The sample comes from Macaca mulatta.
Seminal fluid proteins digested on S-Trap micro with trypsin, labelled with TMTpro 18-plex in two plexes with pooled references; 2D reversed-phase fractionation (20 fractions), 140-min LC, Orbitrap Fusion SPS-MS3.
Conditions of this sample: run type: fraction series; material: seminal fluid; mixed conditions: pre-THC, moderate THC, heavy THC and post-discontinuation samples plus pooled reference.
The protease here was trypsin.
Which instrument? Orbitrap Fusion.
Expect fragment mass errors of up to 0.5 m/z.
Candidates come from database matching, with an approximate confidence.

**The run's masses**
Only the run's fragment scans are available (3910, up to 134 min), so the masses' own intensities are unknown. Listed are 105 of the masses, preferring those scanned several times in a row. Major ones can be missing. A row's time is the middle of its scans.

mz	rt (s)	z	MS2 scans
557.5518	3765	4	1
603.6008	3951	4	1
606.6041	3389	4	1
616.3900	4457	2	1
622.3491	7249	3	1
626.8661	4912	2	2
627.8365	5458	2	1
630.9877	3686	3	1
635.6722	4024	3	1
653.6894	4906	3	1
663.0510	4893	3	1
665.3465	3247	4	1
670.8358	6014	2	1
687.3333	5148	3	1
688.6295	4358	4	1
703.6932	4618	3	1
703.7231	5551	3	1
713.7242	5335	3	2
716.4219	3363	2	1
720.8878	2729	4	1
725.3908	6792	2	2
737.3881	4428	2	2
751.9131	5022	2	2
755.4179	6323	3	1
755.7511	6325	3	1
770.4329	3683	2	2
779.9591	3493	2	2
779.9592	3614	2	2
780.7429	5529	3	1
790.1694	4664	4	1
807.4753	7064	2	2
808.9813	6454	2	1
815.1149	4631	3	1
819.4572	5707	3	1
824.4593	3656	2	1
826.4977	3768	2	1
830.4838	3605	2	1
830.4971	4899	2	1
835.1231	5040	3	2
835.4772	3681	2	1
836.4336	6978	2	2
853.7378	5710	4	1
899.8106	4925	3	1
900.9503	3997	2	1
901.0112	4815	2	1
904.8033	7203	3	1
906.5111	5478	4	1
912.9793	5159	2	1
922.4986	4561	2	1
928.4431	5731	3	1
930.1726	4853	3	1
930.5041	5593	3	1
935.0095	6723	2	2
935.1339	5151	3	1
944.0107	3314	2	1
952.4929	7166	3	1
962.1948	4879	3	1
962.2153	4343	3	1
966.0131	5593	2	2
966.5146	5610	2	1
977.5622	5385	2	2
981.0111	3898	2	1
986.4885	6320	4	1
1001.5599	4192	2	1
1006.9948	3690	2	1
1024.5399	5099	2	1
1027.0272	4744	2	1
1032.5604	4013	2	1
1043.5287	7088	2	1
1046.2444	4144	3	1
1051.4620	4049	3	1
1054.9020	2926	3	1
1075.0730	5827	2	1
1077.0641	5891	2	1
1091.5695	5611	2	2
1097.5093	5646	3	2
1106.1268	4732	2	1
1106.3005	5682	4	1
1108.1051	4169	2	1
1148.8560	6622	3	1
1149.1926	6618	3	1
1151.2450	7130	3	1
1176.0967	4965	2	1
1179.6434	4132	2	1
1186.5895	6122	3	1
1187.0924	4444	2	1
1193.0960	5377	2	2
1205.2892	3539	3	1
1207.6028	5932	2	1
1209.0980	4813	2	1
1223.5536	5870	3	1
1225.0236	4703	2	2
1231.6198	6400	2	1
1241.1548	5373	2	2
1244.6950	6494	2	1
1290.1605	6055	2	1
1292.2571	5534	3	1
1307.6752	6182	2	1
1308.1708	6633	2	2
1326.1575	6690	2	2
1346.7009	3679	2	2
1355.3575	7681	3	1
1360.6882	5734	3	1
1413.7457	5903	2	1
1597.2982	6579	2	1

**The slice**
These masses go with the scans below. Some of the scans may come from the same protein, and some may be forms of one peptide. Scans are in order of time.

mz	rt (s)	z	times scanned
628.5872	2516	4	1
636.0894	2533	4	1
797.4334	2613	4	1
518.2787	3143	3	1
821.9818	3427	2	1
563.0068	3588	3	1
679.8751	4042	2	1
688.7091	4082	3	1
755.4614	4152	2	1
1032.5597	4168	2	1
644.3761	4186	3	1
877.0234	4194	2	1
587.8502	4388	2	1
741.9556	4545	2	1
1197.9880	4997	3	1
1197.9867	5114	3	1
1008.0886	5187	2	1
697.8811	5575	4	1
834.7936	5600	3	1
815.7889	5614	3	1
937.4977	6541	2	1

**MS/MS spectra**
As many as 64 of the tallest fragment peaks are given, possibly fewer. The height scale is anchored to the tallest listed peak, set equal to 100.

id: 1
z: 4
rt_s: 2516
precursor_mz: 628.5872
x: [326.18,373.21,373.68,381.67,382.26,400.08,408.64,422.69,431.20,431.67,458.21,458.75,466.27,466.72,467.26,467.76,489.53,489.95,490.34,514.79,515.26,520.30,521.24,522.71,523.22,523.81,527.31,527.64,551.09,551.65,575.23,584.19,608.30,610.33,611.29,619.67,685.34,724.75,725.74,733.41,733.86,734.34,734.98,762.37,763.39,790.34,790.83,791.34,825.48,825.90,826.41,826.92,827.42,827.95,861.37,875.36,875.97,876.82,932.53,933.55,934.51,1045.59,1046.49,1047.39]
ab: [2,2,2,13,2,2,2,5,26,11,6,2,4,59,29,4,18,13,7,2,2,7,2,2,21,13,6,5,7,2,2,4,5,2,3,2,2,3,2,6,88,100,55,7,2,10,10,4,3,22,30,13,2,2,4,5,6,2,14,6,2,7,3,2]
Proposed peptide: (+304.21)-SQNQVAIPSQDQEHGHK(+304.21) [good, 90%]
From: Semenogelin-2 (SEMG2, Q95196)
Fragment annotation:
685.34  y9²⁺
734.34  y10²⁺
489.53  y10³⁺
790.83  y11²⁺
826.41  y12²⁺
875.36  y13²⁺
762.37  b4
861.37  b5
431.20  b5²⁺
932.53  b6
466.72  b6²⁺
1045.59  b7
763.39  b4+i
933.55  b6+i
1046.49  b7+i

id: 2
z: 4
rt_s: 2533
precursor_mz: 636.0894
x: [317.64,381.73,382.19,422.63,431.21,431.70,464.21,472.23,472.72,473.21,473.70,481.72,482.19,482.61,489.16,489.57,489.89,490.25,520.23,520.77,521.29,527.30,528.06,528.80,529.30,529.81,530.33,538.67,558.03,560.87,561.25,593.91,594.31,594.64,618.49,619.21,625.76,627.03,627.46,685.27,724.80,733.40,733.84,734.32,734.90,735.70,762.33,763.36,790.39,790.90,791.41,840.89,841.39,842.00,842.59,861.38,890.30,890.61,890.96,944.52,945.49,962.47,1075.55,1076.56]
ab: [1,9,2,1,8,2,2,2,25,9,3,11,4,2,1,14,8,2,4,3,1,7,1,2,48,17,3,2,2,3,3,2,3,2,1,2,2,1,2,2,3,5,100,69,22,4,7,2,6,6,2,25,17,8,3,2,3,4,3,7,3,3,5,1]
Proposed peptide: (+304.21)-SQNQVTIPSQDQEHGHK(+304.21) [good, 90%]
From: Semenogelin-2 (SEMG2, Q95196)
Fragment annotation:
733.84  y10²⁺
489.57  y10³⁺
790.39  y11²⁺
840.89  y12²⁺
890.61  y13²⁺
762.33  b4
381.73  b4²⁺
861.38  b5
962.47  b6
481.72  b6²⁺
944.52  b6-H2O
763.36  b4+i

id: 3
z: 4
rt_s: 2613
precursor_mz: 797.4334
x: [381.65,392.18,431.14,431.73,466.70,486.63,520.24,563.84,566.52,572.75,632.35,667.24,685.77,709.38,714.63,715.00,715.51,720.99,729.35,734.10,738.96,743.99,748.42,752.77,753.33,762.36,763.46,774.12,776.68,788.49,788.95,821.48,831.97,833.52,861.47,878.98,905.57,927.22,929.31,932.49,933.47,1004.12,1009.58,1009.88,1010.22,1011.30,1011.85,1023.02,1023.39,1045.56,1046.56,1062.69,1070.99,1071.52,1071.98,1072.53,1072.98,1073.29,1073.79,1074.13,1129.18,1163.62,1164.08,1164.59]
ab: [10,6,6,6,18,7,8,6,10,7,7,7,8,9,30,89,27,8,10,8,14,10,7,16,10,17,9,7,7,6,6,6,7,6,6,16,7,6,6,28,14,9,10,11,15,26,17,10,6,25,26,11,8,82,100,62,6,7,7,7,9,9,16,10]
Against scan 1, the neutral mass is about 675.38 Da heavier. Recurring here: scan 1's b4, b5, b6 and b7. Moved by the same mass, divided by the ion's charge: that scan's y9²⁺ to 1023.02 (y12²⁺ here), y10²⁺ to 1071.98 (y13²⁺ here), y10³⁺ to 715.00 (y13³⁺ here), y12²⁺ to 1164.08 (y15²⁺ here).
Proposed peptide: (+304.21)-SQNQVAIPSQDQEHGHK(+304.21)ENK(+304.21) [firm, 99%]
From: Semenogelin-2 (SEMG2, Q95196)
Fragment annotation:
563.84  y4²⁺
632.35  y5²⁺
1023.02  y12²⁺
1071.98  y13²⁺
715.00  y13³⁺
752.77  y14³⁺
1164.08  y15²⁺
392.18  b1
520.24  b2
762.36  b4
861.47  b5
932.49  b6
1045.56  b7
1062.69  y13-H2O²⁺
763.46  b4+i
933.47  b6+i

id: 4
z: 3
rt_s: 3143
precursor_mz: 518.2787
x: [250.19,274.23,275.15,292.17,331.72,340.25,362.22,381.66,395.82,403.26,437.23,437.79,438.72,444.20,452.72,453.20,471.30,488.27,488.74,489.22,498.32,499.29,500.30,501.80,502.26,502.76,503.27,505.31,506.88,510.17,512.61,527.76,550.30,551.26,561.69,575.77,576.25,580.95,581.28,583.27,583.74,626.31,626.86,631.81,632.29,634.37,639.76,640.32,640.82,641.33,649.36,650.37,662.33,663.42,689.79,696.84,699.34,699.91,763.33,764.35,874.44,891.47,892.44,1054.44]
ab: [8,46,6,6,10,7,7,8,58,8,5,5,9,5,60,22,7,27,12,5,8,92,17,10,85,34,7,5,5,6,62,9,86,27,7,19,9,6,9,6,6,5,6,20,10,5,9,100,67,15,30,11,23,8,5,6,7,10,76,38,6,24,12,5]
Proposed peptide: (+304.21)-GHYQNVFEVR [firm, 99%]
From: Semenogelin-2 (SEMG2, Q95196)
Fragment annotation:
274.23  y2
403.26  y3
550.30  y4
649.36  y5
763.33  y6
891.47  y7
1054.44  y8
527.76  y8²⁺
362.22  b1
499.29  b2
250.19  b2²⁺
662.33  b3
331.72  b3²⁺
395.82  b4²⁺
452.72  b5²⁺
502.26  b6²⁺
575.77  b7²⁺
640.32  b8²⁺
689.79  b9²⁺
874.44  y7-NH3
437.23  y7-H2O²⁺
471.30  a2
634.37  a3
631.81  b8-NH3²⁺ or b8-H2O²⁺
512.61  precursor-H2O³⁺
500.30  b2+i
551.26  y4+i
650.37  y5+i
663.42  b3+i
764.35  y6+i
892.44  y7+i

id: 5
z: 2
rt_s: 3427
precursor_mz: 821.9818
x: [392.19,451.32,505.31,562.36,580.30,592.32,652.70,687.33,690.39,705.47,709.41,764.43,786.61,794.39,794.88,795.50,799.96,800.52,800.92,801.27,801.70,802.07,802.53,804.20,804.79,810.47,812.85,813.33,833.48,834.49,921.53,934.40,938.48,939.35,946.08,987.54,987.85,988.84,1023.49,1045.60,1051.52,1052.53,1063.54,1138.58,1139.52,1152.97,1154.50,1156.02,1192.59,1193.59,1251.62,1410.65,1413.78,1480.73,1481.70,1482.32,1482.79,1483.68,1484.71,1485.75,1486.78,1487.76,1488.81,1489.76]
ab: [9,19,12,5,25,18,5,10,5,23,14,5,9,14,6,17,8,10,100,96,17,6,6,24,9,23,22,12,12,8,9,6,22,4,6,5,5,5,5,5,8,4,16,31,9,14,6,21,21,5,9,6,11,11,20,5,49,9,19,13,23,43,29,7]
Proposed peptide: (+304.21)-SISIQTEEK(+304.21) [firm, 99%]
From: Semenogelin-2 (SEMG2, Q95196)
Fragment annotation:
451.32  y1
580.30  y2
709.41  y3
810.47  y4
938.48  y5
1051.52  y6
1138.58  y7
1251.62  y8
392.19  b1
505.31  b2
592.32  b3
705.47  b4
833.48  b5
934.40  b6
1063.54  b7
1192.59  b8
562.36  y2-H2O
921.53  y5-NH3
687.33  b4-H2O
1045.60  b7-H2O
812.85  precursor-H2O²⁺
834.49  b5+i
939.35  y5+i
1052.53  y6+i
1139.52  y7+i
1193.59  b8+i

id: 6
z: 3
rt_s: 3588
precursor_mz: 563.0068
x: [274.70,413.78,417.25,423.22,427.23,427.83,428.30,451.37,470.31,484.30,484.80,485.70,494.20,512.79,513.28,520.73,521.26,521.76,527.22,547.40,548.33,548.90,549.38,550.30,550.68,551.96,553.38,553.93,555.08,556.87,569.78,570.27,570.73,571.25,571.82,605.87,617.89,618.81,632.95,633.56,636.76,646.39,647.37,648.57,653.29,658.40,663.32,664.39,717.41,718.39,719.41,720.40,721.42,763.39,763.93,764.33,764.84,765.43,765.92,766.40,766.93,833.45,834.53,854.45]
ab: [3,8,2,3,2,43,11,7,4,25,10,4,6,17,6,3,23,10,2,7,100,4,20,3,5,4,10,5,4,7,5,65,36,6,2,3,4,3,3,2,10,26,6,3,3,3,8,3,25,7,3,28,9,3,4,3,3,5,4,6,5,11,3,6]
Proposed peptide: (+304.21)-VLEAHLGDPK(+304.21) [firm, 99%]
From: Membrane-bound transcription factor site-1 protease (MBTPS1, G7NPE6)
Fragment annotation:
451.37  y1
548.33  y2
663.32  y3
720.40  y4
833.45  y5
417.25  y5²⁺
521.26  y7²⁺
646.39  b3
717.41  b4
854.45  b5
427.83  b5²⁺
484.30  b6²⁺
570.27  b8²⁺
647.37  b3+i
664.39  y3+i
718.39  b4+i
721.42  y4+i
834.53  y5+i

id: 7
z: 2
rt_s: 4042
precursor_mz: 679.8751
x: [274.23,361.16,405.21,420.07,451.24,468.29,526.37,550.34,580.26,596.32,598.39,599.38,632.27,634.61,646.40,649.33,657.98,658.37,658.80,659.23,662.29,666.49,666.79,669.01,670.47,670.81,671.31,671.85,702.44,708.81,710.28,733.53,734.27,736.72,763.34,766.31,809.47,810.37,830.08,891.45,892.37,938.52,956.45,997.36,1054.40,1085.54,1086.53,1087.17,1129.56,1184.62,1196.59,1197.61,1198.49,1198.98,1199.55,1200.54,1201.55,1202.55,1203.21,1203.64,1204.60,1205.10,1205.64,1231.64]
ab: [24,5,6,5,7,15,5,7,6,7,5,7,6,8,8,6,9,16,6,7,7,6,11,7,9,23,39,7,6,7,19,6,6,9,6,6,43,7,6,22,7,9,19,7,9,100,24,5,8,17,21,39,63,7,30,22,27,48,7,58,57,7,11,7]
Compared with scan 4, the neutral mass is about 194.08 Da lighter. Shared peaks include that scan's y2, y4, y5, y6 and y7. Shifted by that mass: scan 4's b3 to 468.29 (b1 here).
Proposed peptide: (+304.21)-YQNVFEVR [firm, 99%]
From: Semenogelin-2 (SEMG2, Q95196)
Fragment annotation:
274.23  y2
550.34  y4
649.33  y5
763.34  y6
891.45  y7
468.29  b1
596.32  b2
710.28  b3
809.47  b4
956.45  b5
1085.54  b6
1184.62  b7
632.27  y5-NH3
938.52  b5-H2O
671.31  precursor-H2O²⁺
810.37  b4+i
892.37  y7+i
1086.53  b6+i

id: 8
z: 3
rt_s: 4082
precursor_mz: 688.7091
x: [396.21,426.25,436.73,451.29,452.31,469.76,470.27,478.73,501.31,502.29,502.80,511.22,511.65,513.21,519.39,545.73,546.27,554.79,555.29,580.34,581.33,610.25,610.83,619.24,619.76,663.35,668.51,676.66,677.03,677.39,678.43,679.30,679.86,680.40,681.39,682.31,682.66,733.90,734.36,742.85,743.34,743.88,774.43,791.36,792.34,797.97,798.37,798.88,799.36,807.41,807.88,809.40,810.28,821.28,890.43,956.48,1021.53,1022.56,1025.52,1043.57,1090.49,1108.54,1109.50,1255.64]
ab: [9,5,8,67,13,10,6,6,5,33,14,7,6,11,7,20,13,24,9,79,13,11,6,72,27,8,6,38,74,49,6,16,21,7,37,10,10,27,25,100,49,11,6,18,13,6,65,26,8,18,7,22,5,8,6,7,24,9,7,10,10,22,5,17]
Proposed peptide: (+304.21)-DVSQSSLSFQTEK(+304.21) [firm, 99%]
From: Semenogelin-2 (SEMG2, Q95196)
Fragment annotation:
451.29  y1
580.34  y2
681.39  y3
809.40  y4
956.48  y5
478.73  y5²⁺
1043.57  y6
519.39  b2
734.36  b4
821.28  b5
1021.53  b7
511.22  b7²⁺
1108.54  b8
554.79  b8²⁺
1255.64  b9
742.85  b11²⁺
807.41  b12²⁺
663.35  y3-H2O
791.36  y4-H2O
1025.52  y6-H2O
513.21  y6-H2O²⁺
501.31  b2-H2O
890.43  b6-H2O
502.29  b7-H2O²⁺
1090.49  b8-H2O
545.73  b8-H2O²⁺
619.24  b9-H2O²⁺
733.90  b11-H2O²⁺
798.37  b12-H2O²⁺
682.66  precursor-H2O³⁺
452.31  y1+i
581.33  y2+i
682.31  y3+i
810.28  y4+i
1022.56  b7+i
1109.50  b8+i

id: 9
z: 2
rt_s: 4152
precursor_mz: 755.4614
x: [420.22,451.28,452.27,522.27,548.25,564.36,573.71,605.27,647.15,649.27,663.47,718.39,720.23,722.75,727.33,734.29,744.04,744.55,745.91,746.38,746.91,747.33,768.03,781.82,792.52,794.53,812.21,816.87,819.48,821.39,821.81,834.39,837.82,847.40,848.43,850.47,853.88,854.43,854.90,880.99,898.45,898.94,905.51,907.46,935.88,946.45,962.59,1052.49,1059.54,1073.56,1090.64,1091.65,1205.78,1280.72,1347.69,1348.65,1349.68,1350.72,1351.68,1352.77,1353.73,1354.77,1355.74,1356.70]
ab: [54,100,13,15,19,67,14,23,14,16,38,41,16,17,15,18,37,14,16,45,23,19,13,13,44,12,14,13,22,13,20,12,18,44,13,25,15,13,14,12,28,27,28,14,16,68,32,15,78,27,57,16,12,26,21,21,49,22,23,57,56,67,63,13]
Proposed peptide: (+304.21)-DQGLEVLK(+304.21) [firm, 99%]
From: Membrane-bound transcription factor site-1 protease (MBTPS1, G7NPE6)
Fragment annotation:
451.28  y1
564.36  y2
663.47  y3
792.52  y4
905.51  y5
962.59  y6
1090.64  y7
420.22  b1
548.25  b2
605.27  b3
718.39  b4
847.40  b5
946.45  b6
1059.54  b7
746.38  precursor-H2O²⁺
452.27  y1+i
848.43  b5+i
1091.65  y7+i

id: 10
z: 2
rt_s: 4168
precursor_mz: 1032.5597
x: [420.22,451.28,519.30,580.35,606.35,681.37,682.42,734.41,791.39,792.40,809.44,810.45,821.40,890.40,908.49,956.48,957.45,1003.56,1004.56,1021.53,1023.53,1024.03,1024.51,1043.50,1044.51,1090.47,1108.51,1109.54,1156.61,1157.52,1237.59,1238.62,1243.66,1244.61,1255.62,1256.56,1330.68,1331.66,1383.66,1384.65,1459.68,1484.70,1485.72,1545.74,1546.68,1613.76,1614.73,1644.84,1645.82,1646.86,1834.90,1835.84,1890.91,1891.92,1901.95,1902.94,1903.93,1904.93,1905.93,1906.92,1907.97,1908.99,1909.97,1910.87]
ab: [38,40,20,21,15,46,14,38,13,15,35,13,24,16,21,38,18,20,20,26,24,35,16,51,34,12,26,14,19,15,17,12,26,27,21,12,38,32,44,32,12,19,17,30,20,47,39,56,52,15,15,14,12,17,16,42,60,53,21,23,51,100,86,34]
The same neutral mass as scan 8, at another charge. Recurring here: that scan's b8, b9, y1, y2, y3, y4, y5 and y6.
Proposed peptide: (+304.21)-DVSQSSLSFQTEK(+304.21) [firm, 99%]
From: Semenogelin-2 (SEMG2, Q95196)
Fragment annotation:
451.28  y1
580.35  y2
681.37  y3
809.44  y4
956.48  y5
1043.50  y6
1156.61  y7
1243.66  y8
1330.68  y9
1545.74  y11
1644.84  y12
420.22  b1
519.30  b2
606.35  b3
734.41  b4
821.40  b5
908.49  b6
1021.53  b7
1108.51  b8
1255.62  b9
1383.66  b10
1484.70  b11
1613.76  b12
791.39  y4-H2O
792.40  y4-NH3
890.40  b6-H2O
1003.56  b7-H2O
1004.56  b7-NH3
1090.47  b8-H2O
1237.59  b9-H2O
1023.53  precursor-H2O²⁺
682.42  y3+i
810.45  y4+i
957.45  y5+i
1044.51  y6+i
1109.54  b8+i
1157.52  y7+i
1256.56  b9+i
1331.66  y9+i
1384.65  b10+i
1485.72  b11+i
1546.68  y11+i
1614.73  b12+i
1645.82  y12+i

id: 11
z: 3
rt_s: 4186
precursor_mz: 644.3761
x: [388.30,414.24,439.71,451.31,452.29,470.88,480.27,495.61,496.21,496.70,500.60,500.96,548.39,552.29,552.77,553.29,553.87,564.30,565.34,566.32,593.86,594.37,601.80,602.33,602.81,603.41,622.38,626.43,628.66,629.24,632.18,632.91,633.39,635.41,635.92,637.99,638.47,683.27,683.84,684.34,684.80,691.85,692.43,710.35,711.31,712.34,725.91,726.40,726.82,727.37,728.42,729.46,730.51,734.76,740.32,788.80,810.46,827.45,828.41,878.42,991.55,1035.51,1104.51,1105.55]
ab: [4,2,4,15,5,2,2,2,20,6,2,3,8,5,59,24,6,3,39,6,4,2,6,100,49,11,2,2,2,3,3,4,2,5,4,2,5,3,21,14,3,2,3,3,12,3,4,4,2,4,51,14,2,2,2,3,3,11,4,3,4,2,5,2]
Proposed peptide: (+304.21)-TTQNELLVYNK(+304.21) [firm, 99%]
From: Semenogelin-2 (SEMG2, Q95196)
Fragment annotation:
451.31  y1
565.34  y2
728.42  y3
827.45  y4
470.88  y5²⁺
635.41  b3
878.42  b5
991.55  b6
496.21  b6²⁺
1104.51  b7
552.77  b7²⁺
602.33  b8²⁺
683.84  b9²⁺
711.31  y3-NH3
810.46  y4-NH3
452.29  y1+i
566.32  y2+i
712.34  y3-NH3+i
729.46  y3+i
828.41  y4+i
1105.55  b7+i

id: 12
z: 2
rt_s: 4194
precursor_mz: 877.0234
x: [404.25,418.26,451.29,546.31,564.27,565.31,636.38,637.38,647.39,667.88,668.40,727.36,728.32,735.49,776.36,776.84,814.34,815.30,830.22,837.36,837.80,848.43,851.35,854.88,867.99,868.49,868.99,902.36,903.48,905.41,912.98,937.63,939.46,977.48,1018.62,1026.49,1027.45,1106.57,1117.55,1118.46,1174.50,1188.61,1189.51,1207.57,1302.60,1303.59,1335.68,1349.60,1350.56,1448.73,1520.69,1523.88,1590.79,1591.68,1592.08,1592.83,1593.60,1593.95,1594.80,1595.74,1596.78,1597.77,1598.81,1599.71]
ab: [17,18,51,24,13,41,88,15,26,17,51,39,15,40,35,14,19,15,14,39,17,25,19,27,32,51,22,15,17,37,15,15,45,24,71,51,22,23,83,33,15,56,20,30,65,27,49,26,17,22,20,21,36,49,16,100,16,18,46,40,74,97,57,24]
Proposed peptide: (+304.21)-LQTEELVANK(+304.21) [firm, 99%]
From: Semenogelin-2 (SEMG2, Q95196)
Fragment annotation:
451.29  y1
565.31  y2
636.38  y3
735.49  y4
848.43  y5
977.48  y6
1106.57  y7
1207.57  y8
1335.68  y9
668.40  y9²⁺
418.26  b1
546.31  b2
647.39  b3
776.36  b4
905.41  b5
1018.62  b6
1117.55  b7
1188.61  b8
1302.60  b9
867.99  precursor-H2O²⁺
637.38  y3+i
1118.46  b7+i
1189.51  b8+i
1303.59  b9+i

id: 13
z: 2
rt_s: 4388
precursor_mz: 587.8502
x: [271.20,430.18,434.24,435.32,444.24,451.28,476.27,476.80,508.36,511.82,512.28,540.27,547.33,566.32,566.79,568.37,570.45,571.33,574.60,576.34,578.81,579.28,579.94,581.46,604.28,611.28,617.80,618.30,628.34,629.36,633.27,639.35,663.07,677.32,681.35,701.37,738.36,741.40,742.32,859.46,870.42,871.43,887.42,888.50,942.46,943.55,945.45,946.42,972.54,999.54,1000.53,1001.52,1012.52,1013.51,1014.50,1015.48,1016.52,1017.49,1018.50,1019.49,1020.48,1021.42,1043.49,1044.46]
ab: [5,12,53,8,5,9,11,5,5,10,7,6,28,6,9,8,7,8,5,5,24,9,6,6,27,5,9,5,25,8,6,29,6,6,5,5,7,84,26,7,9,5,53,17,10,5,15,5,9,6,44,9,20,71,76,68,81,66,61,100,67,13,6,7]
Proposed peptide: (+304.21)-EIGPWLR [firm, 99%]
From: Semaphorin-5A (SEMA5A, F6TR62)
Fragment annotation:
571.33  y4
628.34  y5
741.40  y6
434.24  b1
547.33  b2
604.28  b3
701.37  b4
887.42  b5
1000.53  b6
271.20  y2-NH3
611.28  y5-NH3
576.34  a3
859.46  a5
972.54  a6
578.81  precursor-H2O²⁺
435.32  b1+i
629.36  y5+i
742.32  y6+i
888.50  b5+i
1001.52  b6+i

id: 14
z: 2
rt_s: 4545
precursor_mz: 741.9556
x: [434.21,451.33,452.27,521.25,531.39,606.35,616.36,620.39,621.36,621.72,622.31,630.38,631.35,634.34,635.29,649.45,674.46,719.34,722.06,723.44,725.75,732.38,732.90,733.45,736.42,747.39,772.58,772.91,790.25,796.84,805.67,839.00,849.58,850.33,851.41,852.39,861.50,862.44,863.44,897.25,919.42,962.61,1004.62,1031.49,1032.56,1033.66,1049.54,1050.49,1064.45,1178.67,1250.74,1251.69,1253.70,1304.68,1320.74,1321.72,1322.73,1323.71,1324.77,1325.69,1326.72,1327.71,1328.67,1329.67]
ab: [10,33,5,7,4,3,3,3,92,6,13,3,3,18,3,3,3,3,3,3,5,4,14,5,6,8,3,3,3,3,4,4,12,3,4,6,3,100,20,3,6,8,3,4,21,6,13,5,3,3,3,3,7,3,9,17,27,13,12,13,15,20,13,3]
Proposed peptide: (+304.21)-ESLIDGIK(+304.21) [firm, 98%]
From: Adenosylhomocysteinase (AHCY, H9ES33)
Fragment annotation:
451.33  y1
621.36  y3
736.42  y4
849.58  y5
962.61  y6
1049.54  y7
434.21  b1
521.25  b2
634.34  b3
747.39  b4
862.44  b5
919.42  b6
1032.56  b7
616.36  b3-H2O
606.35  a3
732.90  precursor-H2O²⁺
452.27  y1+i
635.29  b3+i
863.44  b5+i
1033.66  b7+i
1050.49  y7+i

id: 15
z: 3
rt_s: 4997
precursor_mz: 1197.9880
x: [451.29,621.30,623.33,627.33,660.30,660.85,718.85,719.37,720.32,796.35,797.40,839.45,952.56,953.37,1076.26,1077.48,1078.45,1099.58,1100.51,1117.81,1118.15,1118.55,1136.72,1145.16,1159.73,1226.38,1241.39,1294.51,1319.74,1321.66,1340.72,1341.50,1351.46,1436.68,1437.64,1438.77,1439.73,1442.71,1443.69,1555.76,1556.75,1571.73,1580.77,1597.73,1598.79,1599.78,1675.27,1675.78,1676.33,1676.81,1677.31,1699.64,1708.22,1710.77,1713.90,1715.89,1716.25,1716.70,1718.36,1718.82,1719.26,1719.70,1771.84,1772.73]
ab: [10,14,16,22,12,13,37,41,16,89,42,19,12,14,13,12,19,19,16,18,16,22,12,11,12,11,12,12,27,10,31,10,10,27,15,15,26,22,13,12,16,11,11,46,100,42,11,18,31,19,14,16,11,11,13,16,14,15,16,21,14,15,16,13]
Proposed peptide: (+304.21)-TQGGSQTNYVLQTEELVAN(+0.98)K(+304.21)QQNK(+304.21) [speculative, 25%] / (+304.21)-TQGGSQTNYVLQTEELVANK(+304.21)QQN(+0.98)K(+304.21) [speculative, 10%] / (+304.21)-TQGGSQTNYVLQ(+0.98)TEELVANK(+304.21)QQNK(+304.21) [speculative, 5%] / something unlisted [tentative, 60%]
From: Semenogelin-2 (SEMG2, Q95196), if the peptide is right
Fragment annotation (best match):
451.29  y1
627.33  y5²⁺
1439.73  y7
953.37  y19³⁺
1078.45  b8
1241.39  b9
1340.72  b10
1571.73  b23²⁺
1436.68  b11-NH3
1437.64  b11-NH3+i

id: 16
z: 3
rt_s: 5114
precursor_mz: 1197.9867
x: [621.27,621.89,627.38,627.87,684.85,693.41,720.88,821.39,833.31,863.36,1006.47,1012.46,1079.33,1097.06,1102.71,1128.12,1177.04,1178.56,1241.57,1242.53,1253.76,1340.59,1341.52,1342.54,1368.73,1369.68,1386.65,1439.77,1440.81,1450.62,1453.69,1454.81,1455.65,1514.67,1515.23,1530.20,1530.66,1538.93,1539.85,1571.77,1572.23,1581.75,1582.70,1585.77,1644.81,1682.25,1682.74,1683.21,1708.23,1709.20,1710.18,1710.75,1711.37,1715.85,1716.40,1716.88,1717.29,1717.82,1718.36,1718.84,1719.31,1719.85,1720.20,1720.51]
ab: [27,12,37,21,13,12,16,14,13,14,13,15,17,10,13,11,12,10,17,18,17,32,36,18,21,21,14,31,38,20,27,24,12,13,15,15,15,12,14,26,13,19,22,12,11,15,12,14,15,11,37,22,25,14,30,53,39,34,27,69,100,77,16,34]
Proposed peptide: (+304.21)-TQGGSQTNYVLQTEELVAN(+0.98)K(+304.21)QQNK(+304.21) [firm, 98%]
From: Semenogelin-2 (SEMG2, Q95196)
Fragment annotation:
693.41  y3
821.39  y4
1253.76  y5
627.38  y5²⁺
1368.73  y6
684.85  y6²⁺
1439.77  y7
1538.93  y8
1006.47  y12²⁺
1530.20  y22²⁺
863.36  b6
1241.57  b9
1340.59  b10
1453.69  b11
1581.75  b12
1682.74  b13
1386.65  b20²⁺
1450.62  b21²⁺
1514.67  b22²⁺
1571.77  b23²⁺
1369.68  y6+i
1454.81  b11+i
1539.85  y8+i
1582.70  b12+i

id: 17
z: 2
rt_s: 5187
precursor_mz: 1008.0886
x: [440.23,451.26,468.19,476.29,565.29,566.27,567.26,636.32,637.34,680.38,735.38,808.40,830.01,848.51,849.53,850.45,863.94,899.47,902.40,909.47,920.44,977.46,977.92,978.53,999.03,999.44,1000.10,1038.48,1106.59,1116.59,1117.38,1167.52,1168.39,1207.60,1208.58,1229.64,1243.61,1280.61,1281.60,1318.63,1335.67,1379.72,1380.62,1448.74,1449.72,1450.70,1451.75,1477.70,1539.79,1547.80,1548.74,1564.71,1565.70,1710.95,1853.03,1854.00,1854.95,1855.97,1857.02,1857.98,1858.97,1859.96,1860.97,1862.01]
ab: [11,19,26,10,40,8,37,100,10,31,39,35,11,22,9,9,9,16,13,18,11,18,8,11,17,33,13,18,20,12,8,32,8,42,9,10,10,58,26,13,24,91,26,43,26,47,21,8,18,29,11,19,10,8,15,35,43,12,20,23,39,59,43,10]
Compared with scan 12, the neutral mass is about 262.13 Da heavier. Recurring here: that scan's y2, y3, y4, y5, y6, y7, y8 and y9. Moved by the same mass: scan 12's b1 to 680.38 (b3 here), b2 to 808.40 (b4 here), b3 to 909.47 (b5 here), b4 to 1038.48 (b6 here), b5 to 1167.52 (b7 here).
Proposed peptide: (+304.21)-YVLQTEELVANK(+304.21) [firm, 99%]
From: Semenogelin-2 (SEMG2, Q95196)
Fragment annotation:
451.26  y1
565.29  y2
636.32  y3
735.38  y4
848.51  y5
977.46  y6
1106.59  y7
1207.60  y8
1335.67  y9
1448.74  y10
1547.80  y11
468.19  b1
567.26  b2
680.38  b3
808.40  b4
909.47  b5
1038.48  b6
1167.52  b7
1280.61  b8
1379.72  b9
1450.70  b10
1564.71  b11
1318.63  y9-NH3
440.23  a1
999.03  precursor-H2O²⁺
566.27  y2+i
637.34  y3+i
849.53  y5+i
1168.39  b7+i
1208.58  y8+i
1281.60  b8+i
1380.62  b9+i
1449.72  y10+i
1451.75  b10+i
1548.74  y11+i
1565.70  b11+i

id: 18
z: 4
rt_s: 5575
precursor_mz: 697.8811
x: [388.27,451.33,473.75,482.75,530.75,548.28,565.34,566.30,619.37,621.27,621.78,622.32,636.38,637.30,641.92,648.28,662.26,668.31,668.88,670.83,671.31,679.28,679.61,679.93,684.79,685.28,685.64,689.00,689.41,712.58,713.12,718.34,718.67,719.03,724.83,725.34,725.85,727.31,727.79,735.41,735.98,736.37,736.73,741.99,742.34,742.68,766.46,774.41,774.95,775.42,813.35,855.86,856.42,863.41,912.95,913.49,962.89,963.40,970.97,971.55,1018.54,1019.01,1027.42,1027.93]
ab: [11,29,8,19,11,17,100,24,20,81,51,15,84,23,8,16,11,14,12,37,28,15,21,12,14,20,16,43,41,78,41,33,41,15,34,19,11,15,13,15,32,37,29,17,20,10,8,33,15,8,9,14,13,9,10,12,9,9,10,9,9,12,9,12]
Compared with scan 17, this peptide measures about 773.33 Da heavier. Shared peaks include scan 17's y1, y2 and y3.
Proposed peptide: (+304.21)-TQGGSQTNYVLQTEELVANK(+304.21) [firm, 99%]
From: Semenogelin-2 (SEMG2, Q95196)
Fragment annotation:
451.33  y1
565.34  y2
636.38  y3
724.83  y10²⁺
774.41  y11²⁺
912.95  y13²⁺
648.28  b4
863.41  b6
670.83  b10²⁺
727.31  b11²⁺
970.97  b15²⁺
548.28  y2-NH3
619.37  y3-NH3
735.41  y4 or b5
1027.42  b16²⁺ or y15²⁺
566.30  y2+i
637.30  y3+i

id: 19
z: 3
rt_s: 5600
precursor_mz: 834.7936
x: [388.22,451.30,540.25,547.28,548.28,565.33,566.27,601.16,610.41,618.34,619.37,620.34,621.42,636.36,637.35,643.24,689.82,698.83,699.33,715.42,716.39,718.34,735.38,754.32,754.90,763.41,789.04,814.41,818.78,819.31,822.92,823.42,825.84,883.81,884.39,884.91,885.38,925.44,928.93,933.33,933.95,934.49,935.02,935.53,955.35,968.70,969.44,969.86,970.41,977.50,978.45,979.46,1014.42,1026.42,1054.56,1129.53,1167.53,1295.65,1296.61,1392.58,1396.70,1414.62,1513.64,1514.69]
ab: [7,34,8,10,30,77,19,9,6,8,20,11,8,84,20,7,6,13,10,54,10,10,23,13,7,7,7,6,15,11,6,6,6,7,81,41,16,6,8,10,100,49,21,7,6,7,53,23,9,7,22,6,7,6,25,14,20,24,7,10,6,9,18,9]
Against scan 18, the neutral mass is about 286.14 Da lighter. Shared peaks include that scan's y1, y2 and y3.
Proposed peptide: (+304.21)-GSQTNYVLQTEELVANK(+304.21) [firm, 99%]
From: Semenogelin-2 (SEMG2, Q95196)
Fragment annotation:
451.30  y1
565.33  y2
636.36  y3
735.38  y4
977.50  y6
955.35  b6
1054.56  b7
1167.53  b8
1295.65  b9
1396.70  b10
698.83  b10²⁺
763.41  b11²⁺
884.39  b13²⁺
933.95  b14²⁺
969.44  b15²⁺
547.28  y2-H2O
548.28  y2-NH3
618.34  y3-H2O
619.37  y3-NH3
718.34  y4-NH3
689.82  b10-H2O²⁺
754.32  b11-H2O²⁺
818.78  b12-H2O²⁺
566.27  y2+i
637.35  y3+i
1296.61  b9+i

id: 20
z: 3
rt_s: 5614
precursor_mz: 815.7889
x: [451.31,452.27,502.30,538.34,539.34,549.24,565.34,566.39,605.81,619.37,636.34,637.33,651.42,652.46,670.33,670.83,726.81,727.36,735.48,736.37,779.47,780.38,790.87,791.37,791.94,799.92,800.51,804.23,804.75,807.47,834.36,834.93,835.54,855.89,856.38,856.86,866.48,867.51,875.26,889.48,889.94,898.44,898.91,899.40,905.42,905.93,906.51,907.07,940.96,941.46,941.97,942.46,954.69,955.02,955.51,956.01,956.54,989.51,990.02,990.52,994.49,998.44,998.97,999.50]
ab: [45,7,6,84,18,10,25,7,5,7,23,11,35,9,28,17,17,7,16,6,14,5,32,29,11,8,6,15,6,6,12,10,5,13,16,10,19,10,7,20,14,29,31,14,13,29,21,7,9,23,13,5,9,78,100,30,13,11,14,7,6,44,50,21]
Relative to scan 19, the neutral mass is about 57.01 Da lighter. The peaks in common include that scan's y1, y2, y3 and y4. Shifted by that mass, divided by the ion's charge: scan 19's b6 to 898.44 (b5 here), b10²⁺ to 670.33 (b9²⁺ here), b14²⁺ to 905.93 (b13²⁺ here).
Proposed peptide: (+304.21)-SQTNYVLQTEELVANK(+304.21) [fair, 70%] / something unlisted [speculative, 30%]
From: Semenogelin-2 (SEMG2, Q95196), if the peptide is right
Fragment annotation:
451.31  y1
565.34  y2
636.34  y3
735.48  y4
898.44  b5
670.33  b9²⁺
905.93  b13²⁺
941.46  b14²⁺
998.44  b15²⁺
619.37  y3-NH3
502.30  b2-H2O
855.89  b12²⁺ or y12²⁺
452.27  y1+i
566.39  y2+i
637.33  y3+i
736.37  y4+i

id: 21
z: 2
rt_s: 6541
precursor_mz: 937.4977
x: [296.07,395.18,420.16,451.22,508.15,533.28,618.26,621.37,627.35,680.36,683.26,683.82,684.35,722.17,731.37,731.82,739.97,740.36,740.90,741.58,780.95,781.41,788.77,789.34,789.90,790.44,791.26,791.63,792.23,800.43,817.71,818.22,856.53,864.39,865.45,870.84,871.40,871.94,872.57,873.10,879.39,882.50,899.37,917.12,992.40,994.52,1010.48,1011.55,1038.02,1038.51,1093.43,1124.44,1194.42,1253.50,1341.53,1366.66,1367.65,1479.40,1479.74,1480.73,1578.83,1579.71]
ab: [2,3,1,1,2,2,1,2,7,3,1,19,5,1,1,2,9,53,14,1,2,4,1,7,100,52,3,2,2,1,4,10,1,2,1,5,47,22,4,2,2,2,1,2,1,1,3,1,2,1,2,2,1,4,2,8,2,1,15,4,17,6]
Proposed peptide: (+304.21)-DIFTTQNELLVYN [good, 90%]
From: Semenogelin-2 (SEMG2, Q95196)
Fragment annotation:
296.07  y2
395.18  y3
533.28  b2
680.36  b3
781.41  b4
882.50  b5
1010.48  b6
1124.44  b7
1253.50  b8
1366.66  b9
1479.74  b10
1578.83  b11
1011.55  b6+i
1367.65  b9+i
1480.73  b10+i
1579.71  b11+i

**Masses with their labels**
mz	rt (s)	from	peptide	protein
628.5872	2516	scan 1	(+304.21)-SQNQVAIPSQDQEHGHK(+304.21)	SEMG2
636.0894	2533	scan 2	(+304.21)-SQNQVTIPSQDQEHGHK(+304.21)	SEMG2
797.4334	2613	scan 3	(+304.21)-SQNQVAIPSQDQEHGHK(+304.21)ENK(+304.21)	SEMG2
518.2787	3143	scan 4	(+304.21)-GHYQNVFEVR	SEMG2
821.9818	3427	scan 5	(+304.21)-SISIQTEEK(+304.21)	SEMG2
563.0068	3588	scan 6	(+304.21)-VLEAHLGDPK(+304.21)	MBTPS1
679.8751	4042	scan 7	(+304.21)-YQNVFEVR	SEMG2
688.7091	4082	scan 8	(+304.21)-DVSQSSLSFQTEK(+304.21)	SEMG2
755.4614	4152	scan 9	(+304.21)-DQGLEVLK(+304.21)	MBTPS1
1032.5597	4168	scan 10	(+304.21)-DVSQSSLSFQTEK(+304.21)	SEMG2
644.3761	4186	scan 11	(+304.21)-TTQNELLVYNK(+304.21)	SEMG2
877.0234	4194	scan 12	(+304.21)-LQTEELVANK(+304.21)	SEMG2
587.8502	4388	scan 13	(+304.21)-EIGPWLR	SEMA5A
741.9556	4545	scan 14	(+304.21)-ESLIDGIK(+304.21)	AHCY
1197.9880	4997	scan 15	(+304.21)-TQGGSQTNYVLQTEELVAN(+0.98)K(+304.21)QQNK(+304.21) (only a guess)	SEMG2, if the peptide is right
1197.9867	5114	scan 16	(+304.21)-TQGGSQTNYVLQTEELVAN(+0.98)K(+304.21)QQNK(+304.21)	SEMG2
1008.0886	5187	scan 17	(+304.21)-YVLQTEELVANK(+304.21)	SEMG2
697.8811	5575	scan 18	(+304.21)-TQGGSQTNYVLQTEELVANK(+304.21)	SEMG2
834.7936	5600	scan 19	(+304.21)-GSQTNYVLQTEELVANK(+304.21)	SEMG2
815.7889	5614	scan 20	(+304.21)-SQTNYVLQTEELVANK(+304.21) (uncertain)	SEMG2, if the peptide is right
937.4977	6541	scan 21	(+304.21)-DIFTTQNELLVYN	SEMG2

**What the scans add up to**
- Scans 1, 2, 3, 4, 5, 7, 8, 10, 11, 12, 16, 17, 18, 19 and 21: 14 peptides of Semenogelin-2 (SEMG2, Q95196). These scans cover residues 186-209, 222-231, 256-269, 317-325, 330-346, 510-529 and 612-624 of its 706 residues. Scans 15 and 20 may belong here too.
- Scans 6 and 9: 2 peptides of Membrane-bound transcription factor site-1 protease (MBTPS1, G7NPE6). These scans cover residues 811-818 and 913-922 of its 1054 residues.